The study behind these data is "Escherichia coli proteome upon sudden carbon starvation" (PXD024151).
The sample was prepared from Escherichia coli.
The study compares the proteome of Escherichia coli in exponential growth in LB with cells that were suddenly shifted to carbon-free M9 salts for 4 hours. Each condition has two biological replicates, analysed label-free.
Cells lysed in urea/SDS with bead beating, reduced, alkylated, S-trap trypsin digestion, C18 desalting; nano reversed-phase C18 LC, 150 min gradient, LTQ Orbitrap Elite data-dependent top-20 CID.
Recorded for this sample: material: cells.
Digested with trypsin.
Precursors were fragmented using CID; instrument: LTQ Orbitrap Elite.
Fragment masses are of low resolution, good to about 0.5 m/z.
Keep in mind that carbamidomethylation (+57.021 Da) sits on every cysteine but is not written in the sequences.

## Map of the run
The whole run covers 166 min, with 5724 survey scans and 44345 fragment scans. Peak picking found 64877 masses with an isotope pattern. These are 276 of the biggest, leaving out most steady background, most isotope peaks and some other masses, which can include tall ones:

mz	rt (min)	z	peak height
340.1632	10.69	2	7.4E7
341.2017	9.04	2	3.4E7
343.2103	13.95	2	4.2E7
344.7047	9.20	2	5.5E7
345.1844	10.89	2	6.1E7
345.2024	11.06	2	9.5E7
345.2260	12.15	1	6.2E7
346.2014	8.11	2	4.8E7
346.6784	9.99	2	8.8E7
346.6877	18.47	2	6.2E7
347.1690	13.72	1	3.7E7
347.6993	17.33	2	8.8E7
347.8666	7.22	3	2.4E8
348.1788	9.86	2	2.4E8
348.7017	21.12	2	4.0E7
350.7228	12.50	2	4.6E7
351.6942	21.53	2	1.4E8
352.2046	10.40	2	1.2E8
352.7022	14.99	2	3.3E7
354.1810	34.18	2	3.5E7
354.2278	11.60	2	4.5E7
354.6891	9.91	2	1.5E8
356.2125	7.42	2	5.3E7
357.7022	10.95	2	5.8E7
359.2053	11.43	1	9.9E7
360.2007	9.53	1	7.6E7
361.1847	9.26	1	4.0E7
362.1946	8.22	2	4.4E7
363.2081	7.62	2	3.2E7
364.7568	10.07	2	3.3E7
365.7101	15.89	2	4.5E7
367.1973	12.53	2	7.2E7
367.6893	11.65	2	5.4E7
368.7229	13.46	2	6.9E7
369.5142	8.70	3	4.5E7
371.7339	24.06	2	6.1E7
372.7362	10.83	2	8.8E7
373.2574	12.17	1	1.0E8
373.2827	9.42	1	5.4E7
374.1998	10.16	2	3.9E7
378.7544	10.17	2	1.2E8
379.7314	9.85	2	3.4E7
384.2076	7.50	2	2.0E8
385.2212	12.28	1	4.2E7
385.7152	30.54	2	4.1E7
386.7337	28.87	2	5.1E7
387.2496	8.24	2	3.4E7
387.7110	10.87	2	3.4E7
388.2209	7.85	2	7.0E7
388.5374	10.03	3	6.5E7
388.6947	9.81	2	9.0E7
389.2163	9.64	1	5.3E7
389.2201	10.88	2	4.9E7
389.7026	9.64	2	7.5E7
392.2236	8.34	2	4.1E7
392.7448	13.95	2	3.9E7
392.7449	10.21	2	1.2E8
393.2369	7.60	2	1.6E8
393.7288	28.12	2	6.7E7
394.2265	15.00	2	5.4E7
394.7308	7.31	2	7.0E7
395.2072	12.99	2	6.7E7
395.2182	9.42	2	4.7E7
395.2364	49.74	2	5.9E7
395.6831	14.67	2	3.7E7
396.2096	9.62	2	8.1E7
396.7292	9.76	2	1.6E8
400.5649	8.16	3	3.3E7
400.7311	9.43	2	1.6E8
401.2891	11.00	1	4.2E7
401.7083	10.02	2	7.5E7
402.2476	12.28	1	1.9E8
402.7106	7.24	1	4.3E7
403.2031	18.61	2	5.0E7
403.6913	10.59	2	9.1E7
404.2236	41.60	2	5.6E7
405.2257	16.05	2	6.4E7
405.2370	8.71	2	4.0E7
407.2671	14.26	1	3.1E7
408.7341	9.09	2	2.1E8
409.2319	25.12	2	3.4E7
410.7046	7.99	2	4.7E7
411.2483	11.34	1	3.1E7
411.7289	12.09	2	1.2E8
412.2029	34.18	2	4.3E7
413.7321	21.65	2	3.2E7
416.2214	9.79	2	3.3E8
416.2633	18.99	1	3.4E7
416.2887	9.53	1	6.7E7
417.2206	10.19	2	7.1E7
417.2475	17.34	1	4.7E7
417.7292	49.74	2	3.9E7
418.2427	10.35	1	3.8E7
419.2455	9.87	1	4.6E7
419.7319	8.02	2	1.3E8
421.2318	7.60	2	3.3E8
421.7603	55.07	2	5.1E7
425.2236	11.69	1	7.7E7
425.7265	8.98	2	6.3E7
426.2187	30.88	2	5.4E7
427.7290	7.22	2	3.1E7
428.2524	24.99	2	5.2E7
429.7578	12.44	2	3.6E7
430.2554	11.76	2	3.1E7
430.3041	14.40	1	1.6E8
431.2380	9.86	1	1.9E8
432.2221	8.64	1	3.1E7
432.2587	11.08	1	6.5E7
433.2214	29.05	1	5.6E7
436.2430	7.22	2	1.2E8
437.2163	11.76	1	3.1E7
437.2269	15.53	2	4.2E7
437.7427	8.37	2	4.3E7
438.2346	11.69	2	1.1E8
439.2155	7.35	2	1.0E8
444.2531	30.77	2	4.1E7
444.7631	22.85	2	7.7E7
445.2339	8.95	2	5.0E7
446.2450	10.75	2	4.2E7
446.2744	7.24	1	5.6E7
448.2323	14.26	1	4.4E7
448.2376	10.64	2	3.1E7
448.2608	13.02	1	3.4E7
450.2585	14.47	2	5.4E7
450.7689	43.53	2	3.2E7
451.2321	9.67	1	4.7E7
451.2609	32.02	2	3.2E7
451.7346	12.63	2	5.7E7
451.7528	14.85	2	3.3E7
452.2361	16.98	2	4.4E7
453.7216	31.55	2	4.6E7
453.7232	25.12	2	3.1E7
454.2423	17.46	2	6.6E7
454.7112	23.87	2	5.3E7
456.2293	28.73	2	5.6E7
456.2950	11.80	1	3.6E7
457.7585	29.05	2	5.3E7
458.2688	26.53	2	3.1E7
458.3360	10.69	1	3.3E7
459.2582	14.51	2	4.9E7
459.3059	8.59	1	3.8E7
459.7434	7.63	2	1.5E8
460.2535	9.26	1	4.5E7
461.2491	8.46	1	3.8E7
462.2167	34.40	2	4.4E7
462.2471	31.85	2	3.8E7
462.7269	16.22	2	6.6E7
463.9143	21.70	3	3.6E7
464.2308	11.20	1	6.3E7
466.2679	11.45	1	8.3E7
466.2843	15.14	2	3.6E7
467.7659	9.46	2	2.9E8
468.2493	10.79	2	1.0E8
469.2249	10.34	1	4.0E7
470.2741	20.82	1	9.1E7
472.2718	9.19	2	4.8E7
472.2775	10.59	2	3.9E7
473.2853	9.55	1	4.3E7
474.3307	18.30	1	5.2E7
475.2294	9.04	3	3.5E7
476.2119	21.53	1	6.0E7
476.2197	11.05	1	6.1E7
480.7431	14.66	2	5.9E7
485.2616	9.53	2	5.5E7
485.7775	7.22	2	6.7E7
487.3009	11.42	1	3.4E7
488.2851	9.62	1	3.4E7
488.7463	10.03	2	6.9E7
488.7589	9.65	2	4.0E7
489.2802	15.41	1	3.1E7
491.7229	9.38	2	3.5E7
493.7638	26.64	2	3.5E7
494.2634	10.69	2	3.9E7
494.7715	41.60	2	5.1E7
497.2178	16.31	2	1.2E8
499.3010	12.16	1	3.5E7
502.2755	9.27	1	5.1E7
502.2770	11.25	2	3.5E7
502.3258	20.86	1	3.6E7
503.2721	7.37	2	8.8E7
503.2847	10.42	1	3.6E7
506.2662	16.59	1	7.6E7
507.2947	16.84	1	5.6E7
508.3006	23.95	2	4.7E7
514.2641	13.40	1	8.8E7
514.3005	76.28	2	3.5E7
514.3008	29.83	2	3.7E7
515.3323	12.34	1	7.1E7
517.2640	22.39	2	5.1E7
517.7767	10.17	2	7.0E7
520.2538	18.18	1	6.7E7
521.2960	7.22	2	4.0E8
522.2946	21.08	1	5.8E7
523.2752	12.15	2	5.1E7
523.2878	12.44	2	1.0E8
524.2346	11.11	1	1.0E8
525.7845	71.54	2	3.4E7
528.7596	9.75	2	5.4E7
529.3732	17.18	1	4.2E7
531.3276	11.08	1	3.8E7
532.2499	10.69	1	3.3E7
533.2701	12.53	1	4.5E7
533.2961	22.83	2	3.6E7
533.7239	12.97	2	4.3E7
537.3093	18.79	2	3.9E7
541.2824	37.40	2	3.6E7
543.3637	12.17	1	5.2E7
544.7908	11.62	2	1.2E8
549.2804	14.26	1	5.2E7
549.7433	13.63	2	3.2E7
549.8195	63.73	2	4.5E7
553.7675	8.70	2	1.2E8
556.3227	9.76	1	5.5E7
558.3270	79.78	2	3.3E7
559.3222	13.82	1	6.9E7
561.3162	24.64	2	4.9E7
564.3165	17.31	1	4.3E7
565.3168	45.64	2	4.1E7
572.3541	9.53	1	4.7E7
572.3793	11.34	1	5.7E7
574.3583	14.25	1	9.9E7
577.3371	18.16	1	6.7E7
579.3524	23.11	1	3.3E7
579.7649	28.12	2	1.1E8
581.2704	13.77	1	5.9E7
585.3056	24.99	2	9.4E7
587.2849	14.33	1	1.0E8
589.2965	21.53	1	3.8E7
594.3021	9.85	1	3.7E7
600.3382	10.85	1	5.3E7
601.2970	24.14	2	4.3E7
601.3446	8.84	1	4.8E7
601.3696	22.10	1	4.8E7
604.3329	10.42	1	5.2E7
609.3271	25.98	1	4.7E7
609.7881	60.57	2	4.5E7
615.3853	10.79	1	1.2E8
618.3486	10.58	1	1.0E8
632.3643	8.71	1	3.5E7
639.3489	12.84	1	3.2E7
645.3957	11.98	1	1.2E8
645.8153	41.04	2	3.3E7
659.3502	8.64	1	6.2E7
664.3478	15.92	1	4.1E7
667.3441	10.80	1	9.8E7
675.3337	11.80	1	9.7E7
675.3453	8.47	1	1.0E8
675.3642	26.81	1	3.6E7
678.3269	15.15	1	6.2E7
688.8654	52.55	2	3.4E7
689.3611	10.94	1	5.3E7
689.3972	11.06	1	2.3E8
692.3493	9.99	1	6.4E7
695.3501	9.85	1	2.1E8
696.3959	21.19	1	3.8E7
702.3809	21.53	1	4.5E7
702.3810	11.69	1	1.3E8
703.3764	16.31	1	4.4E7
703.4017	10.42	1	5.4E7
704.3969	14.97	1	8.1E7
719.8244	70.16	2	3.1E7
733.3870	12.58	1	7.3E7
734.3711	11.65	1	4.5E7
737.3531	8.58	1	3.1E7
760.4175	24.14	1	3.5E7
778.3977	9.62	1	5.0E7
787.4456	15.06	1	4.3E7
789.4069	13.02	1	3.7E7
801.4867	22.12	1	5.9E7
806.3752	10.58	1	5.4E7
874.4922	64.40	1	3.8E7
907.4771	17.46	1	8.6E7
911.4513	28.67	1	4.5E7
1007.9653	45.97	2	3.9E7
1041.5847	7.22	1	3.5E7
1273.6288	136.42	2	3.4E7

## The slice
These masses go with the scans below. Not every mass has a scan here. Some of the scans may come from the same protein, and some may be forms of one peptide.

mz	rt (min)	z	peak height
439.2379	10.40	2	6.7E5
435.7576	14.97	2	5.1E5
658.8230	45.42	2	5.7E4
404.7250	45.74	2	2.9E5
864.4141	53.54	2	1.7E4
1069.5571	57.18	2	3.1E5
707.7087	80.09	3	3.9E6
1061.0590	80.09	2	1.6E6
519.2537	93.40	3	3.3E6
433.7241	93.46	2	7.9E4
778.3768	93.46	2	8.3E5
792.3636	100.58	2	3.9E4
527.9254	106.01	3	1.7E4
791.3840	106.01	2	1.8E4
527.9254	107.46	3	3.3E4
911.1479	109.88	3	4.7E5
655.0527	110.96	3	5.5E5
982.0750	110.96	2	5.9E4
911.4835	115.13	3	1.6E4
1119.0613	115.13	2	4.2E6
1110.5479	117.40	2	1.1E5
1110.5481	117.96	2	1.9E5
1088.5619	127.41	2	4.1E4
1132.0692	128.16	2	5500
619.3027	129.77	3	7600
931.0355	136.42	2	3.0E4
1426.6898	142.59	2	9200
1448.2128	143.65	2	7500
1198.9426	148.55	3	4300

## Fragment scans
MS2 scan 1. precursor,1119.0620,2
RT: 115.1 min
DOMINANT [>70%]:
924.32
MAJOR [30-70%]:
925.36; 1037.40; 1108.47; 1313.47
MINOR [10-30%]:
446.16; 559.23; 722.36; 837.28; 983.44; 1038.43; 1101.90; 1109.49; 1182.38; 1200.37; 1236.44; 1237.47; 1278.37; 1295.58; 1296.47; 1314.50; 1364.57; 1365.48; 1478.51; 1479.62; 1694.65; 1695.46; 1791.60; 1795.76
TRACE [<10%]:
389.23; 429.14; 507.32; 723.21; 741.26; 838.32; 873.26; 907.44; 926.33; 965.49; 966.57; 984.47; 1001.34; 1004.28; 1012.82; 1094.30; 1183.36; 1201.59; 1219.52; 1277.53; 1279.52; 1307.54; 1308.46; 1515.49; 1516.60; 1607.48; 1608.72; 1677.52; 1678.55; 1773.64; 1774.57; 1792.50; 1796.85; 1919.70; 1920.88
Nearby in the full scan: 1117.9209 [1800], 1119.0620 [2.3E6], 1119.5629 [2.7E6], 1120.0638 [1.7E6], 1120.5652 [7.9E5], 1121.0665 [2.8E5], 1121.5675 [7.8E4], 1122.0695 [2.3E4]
Candidate peptides:
1. VIGTATSENGAQAISDYLGANGK, 99%
Interpreted peaks: 389.23 (y4), 446.16 (y5), 559.23 (y6), 722.36 (y7), 837.28 (y8), 924.32 (y9), 1037.40 (y10), 1108.47 (y11), 1236.44 (y12), 1307.54 (y13), 1364.57 (y14), 1478.51 (y15), 1694.65 (y17), 1795.76 (y18), 1012.82 (y21^2), 873.26 (b9), 1001.34 (b11), 1200.37 (b13), 1313.47 (b14), 1515.49 (b16), 1678.55 (b17), 1919.70 (b20), 429.14 (y5-NH3), 907.44 (y9-NH3), 1219.52 (y12-NH3), 1677.52 (y17-NH3), 741.26 (b8-H2O), 983.44 (b11-H2O), 1182.38 (b13-H2O), 1295.58 (b14-H2O), 723.21 (y7 iso1), 838.32 (y8 iso1), 925.36 (y9 iso1), 1038.43 (y10 iso1), 1109.49 (y11 iso1), 1237.47 (y12 iso1), 1296.47 (b14-H2O iso1), 1308.46 (y13 iso1), 1314.50 (b14 iso1), 1365.48 (y14 iso1), 1479.62 (y15 iso1), 1516.60 (b16 iso1), 1695.46 (y17 iso1), 1796.85 (y18 iso1), 1920.88 (b20 iso1)

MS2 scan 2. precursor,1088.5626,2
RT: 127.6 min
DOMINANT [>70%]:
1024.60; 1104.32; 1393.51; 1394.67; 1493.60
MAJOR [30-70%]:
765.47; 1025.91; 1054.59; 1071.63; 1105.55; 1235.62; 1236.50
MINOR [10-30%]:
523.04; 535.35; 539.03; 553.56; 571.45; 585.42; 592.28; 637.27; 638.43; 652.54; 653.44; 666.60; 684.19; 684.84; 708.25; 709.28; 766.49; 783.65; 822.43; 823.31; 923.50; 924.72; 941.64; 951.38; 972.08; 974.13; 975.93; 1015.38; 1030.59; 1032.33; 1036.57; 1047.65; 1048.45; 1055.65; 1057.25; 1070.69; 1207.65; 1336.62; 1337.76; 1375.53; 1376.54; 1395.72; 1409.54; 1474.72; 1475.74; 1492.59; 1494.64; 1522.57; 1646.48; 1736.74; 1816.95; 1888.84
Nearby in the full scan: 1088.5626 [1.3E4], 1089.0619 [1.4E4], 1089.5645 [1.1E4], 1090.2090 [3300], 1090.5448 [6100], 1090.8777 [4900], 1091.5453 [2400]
Candidate peptides:
1. IITIGSVVGTMGN[-17.0265]GGQANYAAAK, 60%
2. IITIGSVVGTMGNGGQ[-17.0265]ANYAAAK, 15%
Interpreted peaks under the best match: 523.04 (y5), 637.27 (y6), 708.25 (y7), 1104.32 (y12), 1235.62 (y13), 1336.62 (y14), 1393.51 (y15), 1492.59 (y16), 585.42 (b6), 684.19 (b7), 783.65 (b8), 941.64 (b10), 1816.95 (b19), 1375.53 (y15-H2O), 765.47 (b8-H2O), 822.43 (b9-H2O), 923.50 (b10-H2O), 1054.59 (b11-H2O), 1522.57 (b17-NH3), 766.49 (b8-H2O iso1), 1055.65 (b11-H2O iso1), 1337.76 (y14 iso1), 1376.54 (y15-H2O iso1), 1394.67 (y15 iso1)

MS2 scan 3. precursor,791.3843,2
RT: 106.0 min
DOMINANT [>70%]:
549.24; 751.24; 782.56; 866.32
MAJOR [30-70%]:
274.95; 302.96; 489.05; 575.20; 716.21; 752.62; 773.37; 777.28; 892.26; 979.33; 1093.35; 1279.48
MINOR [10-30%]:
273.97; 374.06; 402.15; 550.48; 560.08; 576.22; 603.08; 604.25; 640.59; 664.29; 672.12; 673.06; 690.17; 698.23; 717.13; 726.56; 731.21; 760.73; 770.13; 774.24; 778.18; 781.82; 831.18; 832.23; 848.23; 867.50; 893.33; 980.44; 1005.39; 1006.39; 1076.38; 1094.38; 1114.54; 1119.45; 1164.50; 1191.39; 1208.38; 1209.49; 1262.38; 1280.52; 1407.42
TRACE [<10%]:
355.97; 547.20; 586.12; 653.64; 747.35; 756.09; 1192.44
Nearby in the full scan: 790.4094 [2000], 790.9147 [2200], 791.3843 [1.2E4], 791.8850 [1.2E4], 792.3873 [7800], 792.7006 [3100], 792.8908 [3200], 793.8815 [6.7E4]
Candidate peptides:
1. [+26.0157]-EFADNLDSDFKVR, 85%
Interpreted peaks: 273.97 (y2), 402.15 (y3), 549.24 (y4), 664.29 (y5), 751.24 (y6), 866.32 (y7), 979.33 (y8), 1093.35 (y9), 547.20 (y9^2), 1208.38 (y10), 1279.48 (y11), 302.96 (b2), 374.06 (b3), 489.05 (b4), 603.08 (b5), 716.21 (b6), 831.18 (b7), 1407.42 (b12), 848.23 (y7-H2O), 1076.38 (y9-NH3), 1191.39 (y10-NH3), 355.97 (b3-H2O), 586.12 (b5-NH3), 698.23 (b6-H2O), 274.95 (a2), 782.56 (prec-H2O^2), 717.13 (b6 iso1), 832.23 (b7 iso1), 867.50 (y7 iso1), 980.44 (y8 iso1), 1094.38 (y9 iso1), 1192.44 (y10-NH3 iso1), 1209.49 (y10 iso1), 1280.52 (y11 iso1)

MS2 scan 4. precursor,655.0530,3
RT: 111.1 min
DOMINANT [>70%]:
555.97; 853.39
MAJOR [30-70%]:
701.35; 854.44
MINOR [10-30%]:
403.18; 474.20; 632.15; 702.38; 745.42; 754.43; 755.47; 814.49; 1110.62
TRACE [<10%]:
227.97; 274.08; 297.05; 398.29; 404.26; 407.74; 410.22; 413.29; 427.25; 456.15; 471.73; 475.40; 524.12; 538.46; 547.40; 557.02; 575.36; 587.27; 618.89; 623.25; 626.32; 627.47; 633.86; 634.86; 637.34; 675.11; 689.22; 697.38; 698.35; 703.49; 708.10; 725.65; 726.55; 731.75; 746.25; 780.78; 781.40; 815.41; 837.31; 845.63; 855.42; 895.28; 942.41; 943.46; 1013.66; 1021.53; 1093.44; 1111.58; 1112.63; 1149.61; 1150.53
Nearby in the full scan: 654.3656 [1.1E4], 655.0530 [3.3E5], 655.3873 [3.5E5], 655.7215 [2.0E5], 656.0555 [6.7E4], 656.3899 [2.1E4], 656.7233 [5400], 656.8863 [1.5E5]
Candidate peptides:
1. KVVADIAGVPAQINIAEVR, 99%
Interpreted peaks: 274.08 (y2), 403.18 (y3), 474.20 (y4), 587.27 (y5), 701.35 (y6), 814.49 (y7), 942.41 (y8), 1110.62 (y10), 555.97 (y10^2), 633.86 (y12^2), 626.32 (b6), 697.38 (b7), 754.43 (b8), 853.39 (b9), 427.25 (b9^2), 1021.53 (b11), 1149.61 (b12), 575.36 (b12^2), 632.15 (b13^2), 745.42 (b15^2), 845.63 (b17^2), 404.26 (y3 iso1), 627.47 (b6 iso1), 698.35 (b7 iso1), 702.38 (y6 iso1), 755.47 (b8 iso1), 815.41 (y7 iso1), 854.44 (b9 iso1), 1111.58 (y10 iso1)

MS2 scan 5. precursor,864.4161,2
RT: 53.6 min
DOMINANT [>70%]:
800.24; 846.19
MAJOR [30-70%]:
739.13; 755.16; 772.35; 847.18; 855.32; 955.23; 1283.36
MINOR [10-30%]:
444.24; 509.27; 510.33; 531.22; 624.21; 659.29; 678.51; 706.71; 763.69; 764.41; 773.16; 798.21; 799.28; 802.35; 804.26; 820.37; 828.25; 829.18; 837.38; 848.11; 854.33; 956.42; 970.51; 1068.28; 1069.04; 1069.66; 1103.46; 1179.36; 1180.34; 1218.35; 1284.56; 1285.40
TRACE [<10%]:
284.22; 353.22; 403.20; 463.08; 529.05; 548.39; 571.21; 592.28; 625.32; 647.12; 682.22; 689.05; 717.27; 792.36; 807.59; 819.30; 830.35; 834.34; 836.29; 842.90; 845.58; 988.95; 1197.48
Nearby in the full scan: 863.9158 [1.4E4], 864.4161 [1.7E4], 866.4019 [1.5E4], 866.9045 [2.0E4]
Candidate peptides:
1. LSDKSQLTDDDSQFK with an M+1 precursor, 99%
Interpreted peaks: 509.27 (y4), 624.21 (y5), 739.13 (y6), 854.33 (y7), 955.23 (y8), 1068.28 (y9), 1283.36 (y11), 763.69 (y13^2), 807.59 (y14^2), 444.24 (b4), 531.22 (b5), 659.29 (b6), 772.35 (b7), 1103.46 (b10), 1218.35 (b11), 836.29 (y7-H2O), 1179.36 (y10-NH3), 970.51 (b9-H2O), 845.58 (a8), 625.32 (y5 iso1), 773.16 (b7 iso1), 956.42 (y8 iso1)

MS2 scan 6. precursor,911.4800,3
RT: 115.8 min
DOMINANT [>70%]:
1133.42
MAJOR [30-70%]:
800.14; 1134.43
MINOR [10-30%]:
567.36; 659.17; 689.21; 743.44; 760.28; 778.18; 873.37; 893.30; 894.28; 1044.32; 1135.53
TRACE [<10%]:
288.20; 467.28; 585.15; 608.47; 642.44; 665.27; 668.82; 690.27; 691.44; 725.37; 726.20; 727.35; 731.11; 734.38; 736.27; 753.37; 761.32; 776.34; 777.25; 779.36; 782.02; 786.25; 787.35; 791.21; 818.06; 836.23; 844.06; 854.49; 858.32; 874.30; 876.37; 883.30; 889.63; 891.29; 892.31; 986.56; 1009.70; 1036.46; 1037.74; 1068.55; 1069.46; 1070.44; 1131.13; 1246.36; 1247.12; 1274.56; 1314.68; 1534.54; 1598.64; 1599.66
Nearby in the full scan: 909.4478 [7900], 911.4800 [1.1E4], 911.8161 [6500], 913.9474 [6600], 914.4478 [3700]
Candidate peptides:
1. AKIELSSAQQTDVNLPYITADATGPK with an M+1 precursor, 85%
Interpreted peaks: 659.17 (y7), 760.28 (y8), 873.37 (y9), 1133.42 (y11), 567.36 (y11^2), 743.44 (b14^2), 1598.64 (b15), 800.14 (b15^2), 986.56 (b18^2), 893.30 (y17-H2O^2), 734.38 (b14-H2O^2), 791.21 (b15-H2O^2 or b15-NH3^2), 761.32 (y8 iso1), 874.30 (y9 iso1), 1134.43 (y11 iso1), 1599.66 (b15 iso1)

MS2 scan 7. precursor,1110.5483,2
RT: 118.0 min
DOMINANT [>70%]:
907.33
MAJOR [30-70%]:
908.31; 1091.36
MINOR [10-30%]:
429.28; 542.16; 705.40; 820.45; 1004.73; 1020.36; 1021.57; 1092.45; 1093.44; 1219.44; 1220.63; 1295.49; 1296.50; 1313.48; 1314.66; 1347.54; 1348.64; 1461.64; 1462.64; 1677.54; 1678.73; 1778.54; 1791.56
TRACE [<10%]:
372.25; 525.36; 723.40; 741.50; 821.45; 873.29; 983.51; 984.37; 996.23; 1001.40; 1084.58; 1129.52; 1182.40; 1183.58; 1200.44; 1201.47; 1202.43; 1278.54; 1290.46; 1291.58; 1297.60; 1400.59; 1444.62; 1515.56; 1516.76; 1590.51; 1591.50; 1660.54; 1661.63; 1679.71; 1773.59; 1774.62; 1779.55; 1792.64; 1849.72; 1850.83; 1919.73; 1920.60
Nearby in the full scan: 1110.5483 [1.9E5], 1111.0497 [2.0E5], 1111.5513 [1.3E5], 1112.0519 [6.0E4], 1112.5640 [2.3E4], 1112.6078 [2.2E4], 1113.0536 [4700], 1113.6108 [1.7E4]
Against scan 1, the neutral mass is about 17.03 Da lighter. The peaks in common include scan 1's b9, b11, b13, b14, b16, b17 and b20. Moved by the same mass: that scan's y4 to 372.25, y5 to 429.28, y6 to 542.16, y7 to 705.40, y8 to 820.45.
Candidate peptides:
1. VIGTATSENGAQAISDYLGAN[-17.0265]GK, 70%
Interpreted peaks: 372.25 (y4), 429.28 (y5), 542.16 (y6), 705.40 (y7), 820.45 (y8), 907.33 (y9), 1020.36 (y10), 1091.36 (y11), 1219.44 (y12), 1290.46 (y13), 1347.54 (y14), 1461.64 (y15), 1590.51 (y16), 1677.54 (y17), 1778.54 (y18), 1849.72 (y19), 1004.73 (y21^2), 873.29 (b9), 1001.40 (b11), 1129.52 (b12), 1200.44 (b13), 1313.48 (b14), 1400.59 (b15), 1515.56 (b16), 1678.73 (b17), 1791.56 (b18), 1919.73 (b20), 1202.43 (y12-NH3), 1444.62 (y15-NH3), 741.50 (b8-H2O), 983.51 (b11-H2O), 1182.40 (b13-H2O), 1183.58 (b13-NH3), 1295.49 (b14-H2O), 1661.63 (b17-NH3), 1773.59 (b18-H2O), 1774.62 (b18-NH3), 821.45 (y8 iso1), 908.31 (y9 iso1), 1092.45 (y11 iso1), 1220.63 (y12 iso1), 1291.58 (y13 iso1), 1314.66 (b14 iso1), 1348.64 (y14 iso1), 1462.64 (y15 iso1), 1591.50 (y16 iso1), 1679.71 (b17 iso1), 1779.55 (y18 iso1), 1792.64 (b18 iso1), 1850.83 (y19 iso1), 1920.60 (b20 iso1)

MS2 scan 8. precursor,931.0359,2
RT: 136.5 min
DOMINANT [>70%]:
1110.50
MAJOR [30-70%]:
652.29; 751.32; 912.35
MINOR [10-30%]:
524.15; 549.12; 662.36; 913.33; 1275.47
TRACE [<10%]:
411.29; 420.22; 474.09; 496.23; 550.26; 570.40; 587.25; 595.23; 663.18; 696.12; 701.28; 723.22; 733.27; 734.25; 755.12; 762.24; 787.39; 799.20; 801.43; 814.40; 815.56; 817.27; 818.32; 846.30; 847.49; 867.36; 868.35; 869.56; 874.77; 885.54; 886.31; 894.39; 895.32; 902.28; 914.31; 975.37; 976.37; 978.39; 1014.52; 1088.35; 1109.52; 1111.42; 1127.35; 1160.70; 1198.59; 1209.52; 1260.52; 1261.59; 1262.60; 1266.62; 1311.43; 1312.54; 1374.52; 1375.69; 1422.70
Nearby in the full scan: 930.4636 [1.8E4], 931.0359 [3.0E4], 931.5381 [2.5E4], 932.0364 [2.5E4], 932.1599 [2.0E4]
Relative to scan 4, this peptide measures about 102.08 Da lighter. Recurring here: that scan's y4, y5, y6, y7 and y10. Shifted by that mass: that scan's b6 to 524.15 (b5 here), b7 to 595.23 (b6 here), b8 to 652.29 (b7 here), b9 to 751.32 (b8 here).
Candidate peptides:
1. [+26.0157]-VVADIAGVPAQINIAEVR, 90%
Interpreted peaks: 474.09 (y4), 587.25 (y5), 701.28 (y6), 814.40 (y7), 1110.50 (y10), 1209.52 (y11), 1266.62 (y12), 524.15 (b5), 595.23 (b6), 652.29 (b7), 751.32 (b8), 1160.70 (b12), 733.27 (b8-H2O), 496.23 (a5), 723.22 (a8), 734.25 (b8-H2O iso1), 1111.42 (y10 iso1)

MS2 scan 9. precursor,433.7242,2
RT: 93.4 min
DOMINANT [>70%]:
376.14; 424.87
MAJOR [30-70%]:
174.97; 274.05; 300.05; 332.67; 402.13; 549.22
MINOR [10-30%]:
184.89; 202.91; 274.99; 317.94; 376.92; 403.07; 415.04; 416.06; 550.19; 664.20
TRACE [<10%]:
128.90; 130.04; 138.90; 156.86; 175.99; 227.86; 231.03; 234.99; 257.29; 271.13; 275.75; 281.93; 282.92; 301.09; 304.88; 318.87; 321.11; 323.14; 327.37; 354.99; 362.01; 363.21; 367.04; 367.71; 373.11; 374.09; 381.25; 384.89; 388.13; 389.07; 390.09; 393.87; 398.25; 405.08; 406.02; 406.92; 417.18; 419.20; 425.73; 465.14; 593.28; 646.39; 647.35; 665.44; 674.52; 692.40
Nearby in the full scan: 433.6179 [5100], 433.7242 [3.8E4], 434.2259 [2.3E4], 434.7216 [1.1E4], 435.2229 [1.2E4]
Against scan 3, the neutral mass is about 715.32 Da lighter. Shared peaks include scan 3's y2, y3, y4 and y5.
Candidate peptides:
1. DSDFKVR, 99%
Interpreted peaks: 274.05 (y2), 402.13 (y3), 549.22 (y4), 664.20 (y5), 332.67 (y5^2), 376.14 (y6^2), 202.91 (b2), 317.94 (b3), 465.14 (b4), 367.04 (y6-H2O^2), 184.89 (b2-H2O), 174.97 (y1 or a2), 424.87 (prec-H2O^2), 403.07 (y3 iso1), 550.19 (y4 iso1)

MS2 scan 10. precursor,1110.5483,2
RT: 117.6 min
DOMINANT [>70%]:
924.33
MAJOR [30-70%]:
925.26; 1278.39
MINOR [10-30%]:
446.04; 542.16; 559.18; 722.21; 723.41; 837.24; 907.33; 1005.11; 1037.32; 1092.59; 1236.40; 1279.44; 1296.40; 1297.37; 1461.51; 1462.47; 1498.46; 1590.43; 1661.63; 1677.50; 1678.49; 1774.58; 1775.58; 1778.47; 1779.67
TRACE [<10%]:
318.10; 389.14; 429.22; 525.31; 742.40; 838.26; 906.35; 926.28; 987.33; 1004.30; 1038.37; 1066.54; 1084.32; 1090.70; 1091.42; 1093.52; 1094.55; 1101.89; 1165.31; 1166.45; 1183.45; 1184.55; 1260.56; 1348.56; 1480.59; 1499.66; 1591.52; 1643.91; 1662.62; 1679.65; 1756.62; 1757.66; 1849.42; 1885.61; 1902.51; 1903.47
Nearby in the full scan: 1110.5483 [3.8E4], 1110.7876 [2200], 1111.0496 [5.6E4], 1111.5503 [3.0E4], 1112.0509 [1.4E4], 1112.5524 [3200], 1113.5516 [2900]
Candidate peptides: none found

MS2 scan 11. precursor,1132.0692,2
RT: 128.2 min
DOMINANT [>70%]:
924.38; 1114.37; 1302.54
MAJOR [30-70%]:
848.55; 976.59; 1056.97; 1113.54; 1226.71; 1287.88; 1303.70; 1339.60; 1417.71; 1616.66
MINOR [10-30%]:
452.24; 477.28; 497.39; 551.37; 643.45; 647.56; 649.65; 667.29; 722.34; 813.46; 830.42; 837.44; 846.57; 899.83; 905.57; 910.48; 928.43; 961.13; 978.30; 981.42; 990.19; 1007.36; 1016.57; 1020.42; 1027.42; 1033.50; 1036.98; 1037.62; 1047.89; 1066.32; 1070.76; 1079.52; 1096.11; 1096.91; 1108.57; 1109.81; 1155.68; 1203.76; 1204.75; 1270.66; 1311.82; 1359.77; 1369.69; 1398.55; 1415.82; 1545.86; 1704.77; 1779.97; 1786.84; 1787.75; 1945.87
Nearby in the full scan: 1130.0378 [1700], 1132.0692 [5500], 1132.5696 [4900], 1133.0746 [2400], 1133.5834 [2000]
Candidate peptides:
1. [+26.0157]-VIGTATSENGAQAISDYLGANGK, 40%
Interpreted peaks: 722.34 (y7), 837.44 (y8), 924.38 (y9), 1037.62 (y10), 1108.57 (y11), 1027.42 (b11), 1155.68 (b12), 1226.71 (b13), 1339.60 (b14), 1704.77 (b17), 1945.87 (b20), 551.37 (b6-H2O), 928.43 (a10)

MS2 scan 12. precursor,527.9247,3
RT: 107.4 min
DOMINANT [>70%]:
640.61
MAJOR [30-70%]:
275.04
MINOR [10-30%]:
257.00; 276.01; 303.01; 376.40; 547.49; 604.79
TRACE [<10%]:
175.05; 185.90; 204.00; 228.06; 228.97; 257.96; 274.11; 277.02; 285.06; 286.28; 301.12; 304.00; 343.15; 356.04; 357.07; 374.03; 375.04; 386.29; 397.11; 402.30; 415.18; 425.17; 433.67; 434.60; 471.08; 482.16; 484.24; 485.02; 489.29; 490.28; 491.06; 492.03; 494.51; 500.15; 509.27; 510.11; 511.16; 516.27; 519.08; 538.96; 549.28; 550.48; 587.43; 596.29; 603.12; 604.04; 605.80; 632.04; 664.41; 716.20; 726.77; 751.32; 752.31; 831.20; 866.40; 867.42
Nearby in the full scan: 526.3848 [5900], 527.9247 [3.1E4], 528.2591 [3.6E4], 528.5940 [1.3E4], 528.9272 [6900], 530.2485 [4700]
Same neutral mass as scan 3, at another charge. Recurring here: scan 3's b6, b7, y2, y3, y4, y6, y7 and y9^2.
Candidate peptides:
1. [+26.0157]-EFADNLDSDFKVR, 75%
Interpreted peaks: 274.11 (y2), 402.30 (y3), 549.28 (y4), 751.32 (y6), 376.40 (y6^2), 866.40 (y7), 433.67 (y7^2), 490.28 (y8^2), 547.49 (y9^2), 604.79 (y10^2), 640.61 (y11^2), 303.01 (b2), 374.03 (b3), 603.12 (b5), 716.20 (b6), 831.20 (b7), 257.00 (y2-NH3), 285.06 (b2-H2O), 356.04 (b3-H2O), 275.04 (a2), 375.04 (b3 iso1), 550.48 (y4 iso1), 604.04 (b5 iso1), 752.31 (y6 iso1), 867.42 (y7 iso1)

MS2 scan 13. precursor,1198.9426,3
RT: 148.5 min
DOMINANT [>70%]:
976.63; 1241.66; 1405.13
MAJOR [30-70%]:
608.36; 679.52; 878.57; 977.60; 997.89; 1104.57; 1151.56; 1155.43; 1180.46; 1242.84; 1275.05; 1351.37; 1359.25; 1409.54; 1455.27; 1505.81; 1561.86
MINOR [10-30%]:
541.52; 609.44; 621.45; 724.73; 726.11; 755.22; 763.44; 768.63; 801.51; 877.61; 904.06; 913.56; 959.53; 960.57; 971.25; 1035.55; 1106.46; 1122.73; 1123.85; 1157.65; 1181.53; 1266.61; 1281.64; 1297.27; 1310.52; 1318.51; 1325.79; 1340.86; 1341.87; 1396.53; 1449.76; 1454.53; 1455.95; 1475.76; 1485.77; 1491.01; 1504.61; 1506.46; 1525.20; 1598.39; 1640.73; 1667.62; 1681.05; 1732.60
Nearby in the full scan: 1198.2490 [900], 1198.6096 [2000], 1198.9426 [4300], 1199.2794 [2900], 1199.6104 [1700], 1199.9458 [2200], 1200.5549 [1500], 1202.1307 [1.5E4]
Candidate peptides:
1. DAQSALTVSETTFGRDFN[+0.9840]EALVHQVVVAYAAGAR, 70%
Interpreted peaks: 608.36 (y6), 679.52 (y7), 877.61 (y9), 976.63 (y10), 1104.57 (y11), 1241.66 (y12), 621.45 (y12^2), 1340.86 (y13), 1122.73 (y21^2), 1297.27 (y24^2), 1405.13 (y26^2), 1561.86 (y29^2), 1640.73 (y31^2), 1310.52 (b24^2), 1409.54 (b26^2), 959.53 (y10-NH3), 1449.76 (b27-H2O^2), 977.60 (y10 iso1), 1242.84 (y12 iso1), 1341.87 (y13 iso1)

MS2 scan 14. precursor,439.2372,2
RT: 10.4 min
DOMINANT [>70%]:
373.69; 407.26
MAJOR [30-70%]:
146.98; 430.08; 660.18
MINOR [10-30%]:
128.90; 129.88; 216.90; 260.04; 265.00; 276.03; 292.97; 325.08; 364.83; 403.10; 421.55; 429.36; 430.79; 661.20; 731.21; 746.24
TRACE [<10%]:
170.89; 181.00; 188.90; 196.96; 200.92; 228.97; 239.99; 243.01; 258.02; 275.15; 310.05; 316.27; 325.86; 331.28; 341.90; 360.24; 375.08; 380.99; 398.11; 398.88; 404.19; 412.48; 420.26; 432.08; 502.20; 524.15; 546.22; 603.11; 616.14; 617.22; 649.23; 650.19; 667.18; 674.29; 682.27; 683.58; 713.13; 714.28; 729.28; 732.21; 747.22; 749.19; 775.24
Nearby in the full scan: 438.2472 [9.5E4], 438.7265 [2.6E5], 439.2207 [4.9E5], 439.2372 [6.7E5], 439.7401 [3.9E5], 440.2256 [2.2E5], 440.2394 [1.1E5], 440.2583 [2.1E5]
Candidate peptides:
1. MPM[+15.9949]VQKK, 99%
Interpreted peaks: 146.98 (y1), 275.15 (y2), 403.10 (y3), 502.20 (y4), 649.23 (y5), 325.08 (y5^2), 746.24 (y6), 373.69 (y6^2), 228.97 (b2), 603.11 (b5), 731.21 (b6), 128.90 (y1-H2O), 258.02 (y2-NH3), 729.28 (y6-NH3), 713.13 (b6-H2O), 200.92 (a2), 430.08 (prec-H2O^2), 404.19 (y3 iso1), 732.21 (b6 iso1), 747.22 (y6 iso1)

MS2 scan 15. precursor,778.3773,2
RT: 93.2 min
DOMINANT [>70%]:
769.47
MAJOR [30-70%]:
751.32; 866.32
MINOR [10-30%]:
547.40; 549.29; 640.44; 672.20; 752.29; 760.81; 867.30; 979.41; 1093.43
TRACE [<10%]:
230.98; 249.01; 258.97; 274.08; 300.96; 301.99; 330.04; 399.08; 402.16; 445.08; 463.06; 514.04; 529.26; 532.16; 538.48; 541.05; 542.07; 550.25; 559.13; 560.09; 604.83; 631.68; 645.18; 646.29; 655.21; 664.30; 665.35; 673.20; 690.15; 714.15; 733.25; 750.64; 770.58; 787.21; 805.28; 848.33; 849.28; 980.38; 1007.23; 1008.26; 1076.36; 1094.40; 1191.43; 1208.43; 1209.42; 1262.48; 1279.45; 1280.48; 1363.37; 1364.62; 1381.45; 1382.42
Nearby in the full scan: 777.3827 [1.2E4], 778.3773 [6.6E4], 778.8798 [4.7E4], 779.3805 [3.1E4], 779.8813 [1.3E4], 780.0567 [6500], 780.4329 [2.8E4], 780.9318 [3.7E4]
Against scan 3, this peptide measures about 26.01 Da lighter. Recurring here: that scan's y5, y6, y7, y8, y9, y9^2, y10 and y11. Shifted by that mass: that scan's b4 to 463.06, b6 to 690.15, b7 to 805.28, b12 to 1381.45.
Candidate peptides:
1. EFADNLDSDFKVR, 99%
Interpreted peaks: 274.08 (y2), 402.16 (y3), 549.29 (y4), 664.30 (y5), 751.32 (y6), 866.32 (y7), 979.41 (y8), 1093.43 (y9), 547.40 (y9^2), 1208.43 (y10), 604.83 (y10^2), 1279.45 (y11), 640.44 (y11^2), 714.15 (y12^2), 463.06 (b4), 690.15 (b6), 805.28 (b7), 1007.23 (b9), 1381.45 (b12), 733.25 (y6-H2O), 848.33 (y7-H2O), 1076.36 (y9-NH3), 1191.43 (y10-NH3), 258.97 (b2-H2O), 330.04 (b3-H2O), 445.08 (b4-H2O), 559.13 (b5-H2O), 672.20 (b6-H2O), 787.21 (b7-H2O), 249.01 (a2), 769.47 (prec-H2O^2), 550.25 (y4 iso1), 665.35 (y5 iso1), 752.29 (y6 iso1), 867.30 (y7 iso1), 980.38 (y8 iso1), 1008.26 (b9 iso1), 1094.40 (y9 iso1), 1209.42 (y10 iso1), 1280.48 (y11 iso1), 1382.42 (b12 iso1)

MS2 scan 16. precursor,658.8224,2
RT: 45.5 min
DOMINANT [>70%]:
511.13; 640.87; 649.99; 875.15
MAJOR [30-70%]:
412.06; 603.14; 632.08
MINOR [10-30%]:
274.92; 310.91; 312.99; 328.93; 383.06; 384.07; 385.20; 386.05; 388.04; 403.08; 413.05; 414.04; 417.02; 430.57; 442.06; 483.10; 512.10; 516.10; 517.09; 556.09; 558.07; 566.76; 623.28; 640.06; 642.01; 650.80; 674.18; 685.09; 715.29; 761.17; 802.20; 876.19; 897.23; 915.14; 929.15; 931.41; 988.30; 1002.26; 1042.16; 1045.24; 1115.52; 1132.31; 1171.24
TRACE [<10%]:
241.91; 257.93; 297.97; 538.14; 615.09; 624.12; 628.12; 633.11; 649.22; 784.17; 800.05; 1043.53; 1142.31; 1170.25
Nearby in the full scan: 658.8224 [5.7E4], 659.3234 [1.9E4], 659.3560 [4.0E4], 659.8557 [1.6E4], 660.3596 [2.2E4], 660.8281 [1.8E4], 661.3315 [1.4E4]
Candidate peptides:
1. [+26.0157]-ASSGLNEDEIQK, 80%
Interpreted peaks: 274.92 (y2), 388.04 (y3), 517.09 (y4), 632.08 (y5), 761.17 (y6), 875.15 (y7), 988.30 (y8), 1045.24 (y9), 1132.31 (y10), 566.76 (y10^2), 328.93 (b4), 442.06 (b5), 556.09 (b6), 685.09 (b7), 800.05 (b8), 929.15 (b9), 1170.25 (b11), 257.93 (y2-NH3), 615.09 (y5-NH3), 310.91 (b4-H2O), 538.14 (b6-H2O), 649.99 (prec-H2O^2), 633.11 (y5 iso1), 876.19 (y7 iso1)

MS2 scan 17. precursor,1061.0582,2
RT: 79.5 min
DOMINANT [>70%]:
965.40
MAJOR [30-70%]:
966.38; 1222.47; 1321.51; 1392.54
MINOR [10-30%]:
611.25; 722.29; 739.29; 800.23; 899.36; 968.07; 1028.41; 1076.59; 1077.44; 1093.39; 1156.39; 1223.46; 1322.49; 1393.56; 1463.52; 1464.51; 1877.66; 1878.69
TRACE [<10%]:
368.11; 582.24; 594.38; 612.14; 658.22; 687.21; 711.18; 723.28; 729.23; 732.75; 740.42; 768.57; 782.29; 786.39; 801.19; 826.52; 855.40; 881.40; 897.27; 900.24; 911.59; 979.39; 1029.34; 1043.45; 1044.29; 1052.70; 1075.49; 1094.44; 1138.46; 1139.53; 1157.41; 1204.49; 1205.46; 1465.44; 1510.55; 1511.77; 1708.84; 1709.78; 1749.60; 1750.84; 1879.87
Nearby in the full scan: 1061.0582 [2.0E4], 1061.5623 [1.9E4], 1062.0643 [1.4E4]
Candidate peptides:
1. GEILGGMAAVEQPEKPAAQPK, 99%
Interpreted peaks: 611.25 (y6), 739.29 (y7), 965.40 (y9), 1093.39 (y10), 1222.47 (y11), 1321.51 (y12), 1392.54 (y13), 1463.52 (y14), 732.75 (y14^2), 826.52 (y16^2), 1708.84 (y17), 911.59 (y18^2), 968.07 (y19^2), 658.22 (b7), 729.23 (b8), 800.23 (b9), 899.36 (b10), 1028.41 (b11), 1156.39 (b12), 1510.55 (b15), 1749.60 (b18), 1877.66 (b19), 722.29 (y7-NH3), 1075.49 (y10-H2O), 1204.49 (y11-H2O), 711.18 (b8-H2O), 782.29 (b9-H2O), 881.40 (b10-H2O), 1138.46 (b12-H2O), 612.14 (y6 iso1), 723.28 (y7-NH3 iso1), 740.42 (y7 iso1), 801.19 (b9 iso1), 900.24 (b10 iso1), 966.38 (y9 iso1), 1029.34 (b11 iso1), 1094.44 (y10 iso1), 1157.41 (b12 iso1), 1223.46 (y11 iso1), 1322.49 (y12 iso1), 1393.56 (y13 iso1), 1464.51 (y14 iso1), 1709.78 (y17 iso1), 1878.69 (b19 iso1)

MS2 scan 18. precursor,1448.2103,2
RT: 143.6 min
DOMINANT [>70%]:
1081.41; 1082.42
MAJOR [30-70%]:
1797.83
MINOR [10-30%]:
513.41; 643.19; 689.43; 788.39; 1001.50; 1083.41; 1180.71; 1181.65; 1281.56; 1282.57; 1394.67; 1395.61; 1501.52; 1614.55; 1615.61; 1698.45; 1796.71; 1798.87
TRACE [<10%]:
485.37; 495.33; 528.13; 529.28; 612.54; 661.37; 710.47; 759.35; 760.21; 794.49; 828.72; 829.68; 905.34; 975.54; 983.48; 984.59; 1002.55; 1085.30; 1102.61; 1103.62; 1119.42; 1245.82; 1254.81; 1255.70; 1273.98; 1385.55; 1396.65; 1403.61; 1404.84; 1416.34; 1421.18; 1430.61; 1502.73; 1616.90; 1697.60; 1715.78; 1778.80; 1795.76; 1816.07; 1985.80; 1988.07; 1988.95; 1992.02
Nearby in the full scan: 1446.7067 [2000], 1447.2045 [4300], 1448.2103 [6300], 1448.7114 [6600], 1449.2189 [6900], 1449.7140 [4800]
Candidate peptides:
1. [+26.0157]-TAEDYLGEPVTEAVITVPAYFNDAQR, 40%
Interpreted peaks: 984.59 (y8), 1081.41 (y9), 1180.71 (y10), 1281.56 (y11), 1394.67 (y12), 905.34 (b8), 1501.52 (b14), 1614.55 (b15), 1715.78 (b16), 1796.71 (b17-H2O), 1797.83 (b17-NH3), 1082.42 (y9 iso1), 1395.61 (y12 iso1), 1798.87 (b17-NH3 iso1)

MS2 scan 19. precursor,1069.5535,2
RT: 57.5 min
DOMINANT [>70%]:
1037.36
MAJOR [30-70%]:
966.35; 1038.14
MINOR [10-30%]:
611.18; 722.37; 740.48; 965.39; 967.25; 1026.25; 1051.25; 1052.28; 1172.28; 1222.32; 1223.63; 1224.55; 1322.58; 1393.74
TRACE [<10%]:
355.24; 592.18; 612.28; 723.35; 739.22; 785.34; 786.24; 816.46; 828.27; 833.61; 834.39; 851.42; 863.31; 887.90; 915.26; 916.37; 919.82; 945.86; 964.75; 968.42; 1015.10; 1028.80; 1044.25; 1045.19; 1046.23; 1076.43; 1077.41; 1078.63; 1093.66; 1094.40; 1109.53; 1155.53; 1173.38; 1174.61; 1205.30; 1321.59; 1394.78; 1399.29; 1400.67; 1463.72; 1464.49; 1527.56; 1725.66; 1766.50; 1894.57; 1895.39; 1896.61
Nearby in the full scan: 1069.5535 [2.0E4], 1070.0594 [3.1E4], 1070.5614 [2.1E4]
Against scan 17, this peptide measures about 16.99 Da heavier. The peaks in common include scan 17's y6, y7 and y9. Shifted by that mass, divided by the ion's charge: that scan's b15 to 1527.56, y17 to 1725.66, y18^2 to 919.82.
Candidate peptides:
1. GEILGGM[+15.9949]AAVEQ[+0.9840]PEKPAAQPK, 75%
2. GEILGGM[+15.9949]AAVEQPEKPAAQ[+0.9840]PK, 10%
Interpreted peaks under the best match: 611.18 (y6), 739.22 (y7), 965.39 (y9), 1094.40 (y10), 1223.63 (y11), 1322.58 (y12), 1393.74 (y13), 1464.49 (y14), 1725.66 (y17), 863.31 (y17^2), 919.82 (y18^2), 816.46 (b9), 915.26 (b10), 1044.25 (b11), 1527.56 (b15), 722.37 (y7-NH3), 851.42 (y8-NH3), 1076.43 (y10-H2O), 1077.41 (y10-NH3), 1026.25 (b11-H2O), 1155.53 (b12-H2O), 612.28 (y6 iso1), 916.37 (b10 iso1), 1224.55 (y11 iso1), 1394.78 (y13 iso1)

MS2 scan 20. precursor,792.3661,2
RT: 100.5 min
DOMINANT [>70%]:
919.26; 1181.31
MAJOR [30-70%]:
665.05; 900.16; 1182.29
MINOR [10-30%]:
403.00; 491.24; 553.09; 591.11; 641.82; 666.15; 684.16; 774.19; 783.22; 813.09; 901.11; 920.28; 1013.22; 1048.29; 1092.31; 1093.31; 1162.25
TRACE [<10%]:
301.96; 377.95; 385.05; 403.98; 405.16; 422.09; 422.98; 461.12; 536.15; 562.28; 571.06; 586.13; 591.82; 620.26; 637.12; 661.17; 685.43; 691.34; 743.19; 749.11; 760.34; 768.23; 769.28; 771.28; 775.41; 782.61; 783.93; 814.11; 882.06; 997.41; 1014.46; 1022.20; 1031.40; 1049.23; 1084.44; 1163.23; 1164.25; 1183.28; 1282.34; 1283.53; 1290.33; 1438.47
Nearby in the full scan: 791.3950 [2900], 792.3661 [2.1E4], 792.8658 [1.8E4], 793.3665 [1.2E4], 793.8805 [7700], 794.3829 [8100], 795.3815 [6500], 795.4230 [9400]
Candidate peptides:
1. SDVTPALSEMMQM[+15.9949]K, 98%
Interpreted peaks: 422.09 (y3), 813.09 (y6), 900.16 (y7), 1013.22 (y8), 1181.31 (y10), 591.11 (y10^2), 1282.34 (y11), 641.82 (y11^2), 691.34 (y12^2), 301.96 (b3), 403.00 (b4), 571.06 (b6), 771.28 (b8), 1031.40 (b10), 1162.25 (b11), 1290.33 (b12), 882.06 (y7-H2O), 385.05 (b4-H2O), 743.19 (a8), 553.09 (y4 or b6-H2O), 684.16 (b7 or y5), 783.22 (prec-H2O^2), 814.11 (y6 iso1), 901.11 (y7 iso1), 1182.29 (y10 iso1), 1283.53 (y11 iso1)

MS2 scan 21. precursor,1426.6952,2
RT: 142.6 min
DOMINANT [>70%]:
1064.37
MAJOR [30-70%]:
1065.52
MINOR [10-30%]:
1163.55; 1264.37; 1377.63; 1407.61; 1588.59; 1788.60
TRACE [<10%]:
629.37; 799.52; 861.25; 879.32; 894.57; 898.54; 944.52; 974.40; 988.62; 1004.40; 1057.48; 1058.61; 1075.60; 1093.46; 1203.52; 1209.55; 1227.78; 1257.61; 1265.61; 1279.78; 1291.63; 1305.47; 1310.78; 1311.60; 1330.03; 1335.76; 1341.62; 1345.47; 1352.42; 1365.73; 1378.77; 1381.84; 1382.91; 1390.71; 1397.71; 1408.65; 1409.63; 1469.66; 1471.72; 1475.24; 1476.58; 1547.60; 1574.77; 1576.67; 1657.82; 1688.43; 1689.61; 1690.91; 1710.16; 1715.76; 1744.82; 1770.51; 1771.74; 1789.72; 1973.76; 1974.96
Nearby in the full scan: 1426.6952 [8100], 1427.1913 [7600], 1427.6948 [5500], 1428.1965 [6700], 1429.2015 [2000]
Candidate peptides:
1. TAEDYLGEPVTEAVITVPAYFN[-17.0265]DAQR, 30%
2. TAEDYLGEPVTEAVITVPAYFNDAQ[-17.0265]R, 5%
Interpreted peaks under the best match: 1064.37 (y9), 1163.55 (y10), 1264.37 (y11), 1377.63 (y12), 1476.58 (y13), 1547.60 (y14), 1973.76 (y18), 1305.47 (b12), 1588.59 (b15), 1689.61 (b16), 1788.60 (b17), 861.25 (b8-H2O), 1057.48 (b10-H2O), 1770.51 (b17-H2O), 1058.61 (b10-H2O iso1), 1065.52 (y9 iso1), 1378.77 (y12 iso1), 1789.72 (b17 iso1), 1974.96 (y18 iso1)

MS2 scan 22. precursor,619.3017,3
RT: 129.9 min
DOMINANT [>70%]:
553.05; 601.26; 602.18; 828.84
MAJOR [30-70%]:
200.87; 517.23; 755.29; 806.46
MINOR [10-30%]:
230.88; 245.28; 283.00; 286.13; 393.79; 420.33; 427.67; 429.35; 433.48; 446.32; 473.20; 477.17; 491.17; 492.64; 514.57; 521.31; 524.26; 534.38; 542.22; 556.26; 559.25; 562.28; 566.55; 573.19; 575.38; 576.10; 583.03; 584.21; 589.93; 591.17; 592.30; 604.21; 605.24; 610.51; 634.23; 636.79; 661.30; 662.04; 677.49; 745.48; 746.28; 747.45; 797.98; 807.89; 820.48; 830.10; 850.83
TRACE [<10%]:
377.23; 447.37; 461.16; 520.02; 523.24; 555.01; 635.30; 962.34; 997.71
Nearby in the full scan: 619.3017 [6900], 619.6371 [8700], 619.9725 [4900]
Candidate peptides: unassigned

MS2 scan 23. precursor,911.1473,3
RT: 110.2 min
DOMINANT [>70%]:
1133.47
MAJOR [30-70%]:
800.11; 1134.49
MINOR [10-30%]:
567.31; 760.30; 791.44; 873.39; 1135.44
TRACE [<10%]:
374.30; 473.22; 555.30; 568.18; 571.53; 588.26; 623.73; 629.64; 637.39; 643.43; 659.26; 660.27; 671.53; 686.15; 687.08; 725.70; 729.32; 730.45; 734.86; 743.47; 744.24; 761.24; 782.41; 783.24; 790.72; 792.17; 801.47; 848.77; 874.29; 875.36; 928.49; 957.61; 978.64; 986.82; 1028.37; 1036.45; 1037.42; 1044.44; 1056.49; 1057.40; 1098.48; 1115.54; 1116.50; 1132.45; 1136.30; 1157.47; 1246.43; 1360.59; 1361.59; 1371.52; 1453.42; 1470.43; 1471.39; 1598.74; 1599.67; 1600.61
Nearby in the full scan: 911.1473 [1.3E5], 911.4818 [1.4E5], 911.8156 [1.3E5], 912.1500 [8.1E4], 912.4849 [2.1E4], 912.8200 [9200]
Candidate peptides:
1. AKIELSSAQQTDVNLPYITADATGPK, 99%
Interpreted peaks: 473.22 (y5), 588.26 (y6), 659.26 (y7), 760.30 (y8), 873.39 (y9), 1036.45 (y10), 1133.47 (y11), 567.31 (y11^2), 623.73 (y12^2), 1360.59 (y13), 555.30 (b5), 729.32 (b7), 928.49 (b9), 1056.49 (b10), 1157.47 (b11), 1371.52 (b13), 743.47 (b14^2), 1598.74 (b15), 800.11 (b15^2), 1115.54 (y11-H2O), 782.41 (b8-H2O), 660.27 (y7 iso1), 730.45 (b7 iso1), 761.24 (y8 iso1), 783.24 (b8-H2O iso1), 874.29 (y9 iso1), 1057.40 (b10 iso1), 1134.49 (y11 iso1), 1361.59 (y13 iso1), 1599.67 (b15 iso1)

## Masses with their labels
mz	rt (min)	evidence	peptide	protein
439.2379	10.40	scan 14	MPM[+15.9949]VQKK	dnaK
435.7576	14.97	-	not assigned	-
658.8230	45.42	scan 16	[+26.0157]-ASSGLNEDEIQK (uncertain)	dnaK, if the peptide is right
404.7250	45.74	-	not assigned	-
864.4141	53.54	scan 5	LSDKSQLTDDDSQFK with an M+1 precursor	wbbK
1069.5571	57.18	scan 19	GEILGGM[+15.9949]AAVEQ[+0.9840]PEKPAAQPK (site uncertain)	rpsC
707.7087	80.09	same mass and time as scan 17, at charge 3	GEILGGMAAVEQPEKPAAQPK	rpsC
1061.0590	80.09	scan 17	GEILGGMAAVEQPEKPAAQPK	rpsC
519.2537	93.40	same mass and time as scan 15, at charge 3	EFADNLDSDFKVR	rpsC
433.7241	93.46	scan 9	DSDFKVR	rpsC
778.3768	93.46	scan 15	EFADNLDSDFKVR	rpsC
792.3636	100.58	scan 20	SDVTPALSEMMQM[+15.9949]K	yfgM
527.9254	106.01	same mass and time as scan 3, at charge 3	[+26.0157]-EFADNLDSDFKVR	rpsC
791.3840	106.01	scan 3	[+26.0157]-EFADNLDSDFKVR	rpsC
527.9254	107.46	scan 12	[+26.0157]-EFADNLDSDFKVR (uncertain)	rpsC, if the peptide is right
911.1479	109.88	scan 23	AKIELSSAQQTDVNLPYITADATGPK	dnaK
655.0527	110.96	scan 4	KVVADIAGVPAQINIAEVR	rpsC
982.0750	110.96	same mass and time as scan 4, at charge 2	KVVADIAGVPAQINIAEVR	rpsC
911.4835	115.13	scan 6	AKIELSSAQQTDVNLPYITADATGPK with an M+1 precursor	dnaK
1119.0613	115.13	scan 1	VIGTATSENGAQAISDYLGANGK	fabG
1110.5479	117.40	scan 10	not assigned	-
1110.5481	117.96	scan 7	VIGTATSENGAQAISDYLGAN[-17.0265]GK (uncertain)	fabG, if the peptide is right
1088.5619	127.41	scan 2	IITIGSVVGTMGN[-17.0265]GGQANYAAAK (uncertain)	fabG, if the peptide is right
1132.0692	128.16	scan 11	[+26.0157]-VIGTATSENGAQAISDYLGANGK (only a guess)	fabG, if the peptide is right
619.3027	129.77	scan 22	not assigned	-
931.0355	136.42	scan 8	[+26.0157]-VVADIAGVPAQINIAEVR	rpsC
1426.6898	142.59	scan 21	TAEDYLGEPVTEAVITVPAYFN[-17.0265]DAQR (only a guess)	dnaK, if the peptide is right
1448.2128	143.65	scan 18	[+26.0157]-TAEDYLGEPVTEAVITVPAYFNDAQR (only a guess)	dnaK, if the peptide is right
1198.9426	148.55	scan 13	DAQSALTVSETTFGRDFN[+0.9840]EALVHQVVVAYAAGAR (uncertain)	rplD, if the peptide is right

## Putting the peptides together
- Scans 3, 4, 8, 9, 15, 17 and 19: 5 peptides of Small ribosomal subunit protein uS3 (rpsC, P0A7V5). These scans cover residues 28-40, 89-107 and 205-225 of its 233 residues. Scan 12 may belong here too.
- Scans 6, 14 and 23: 2 peptides of Chaperone protein DnaK (dnaK, P0A6Z0). These scans cover residues 269-294 and 346-352 of its 638 residues. Scans 16, 18 and 21 may belong here too.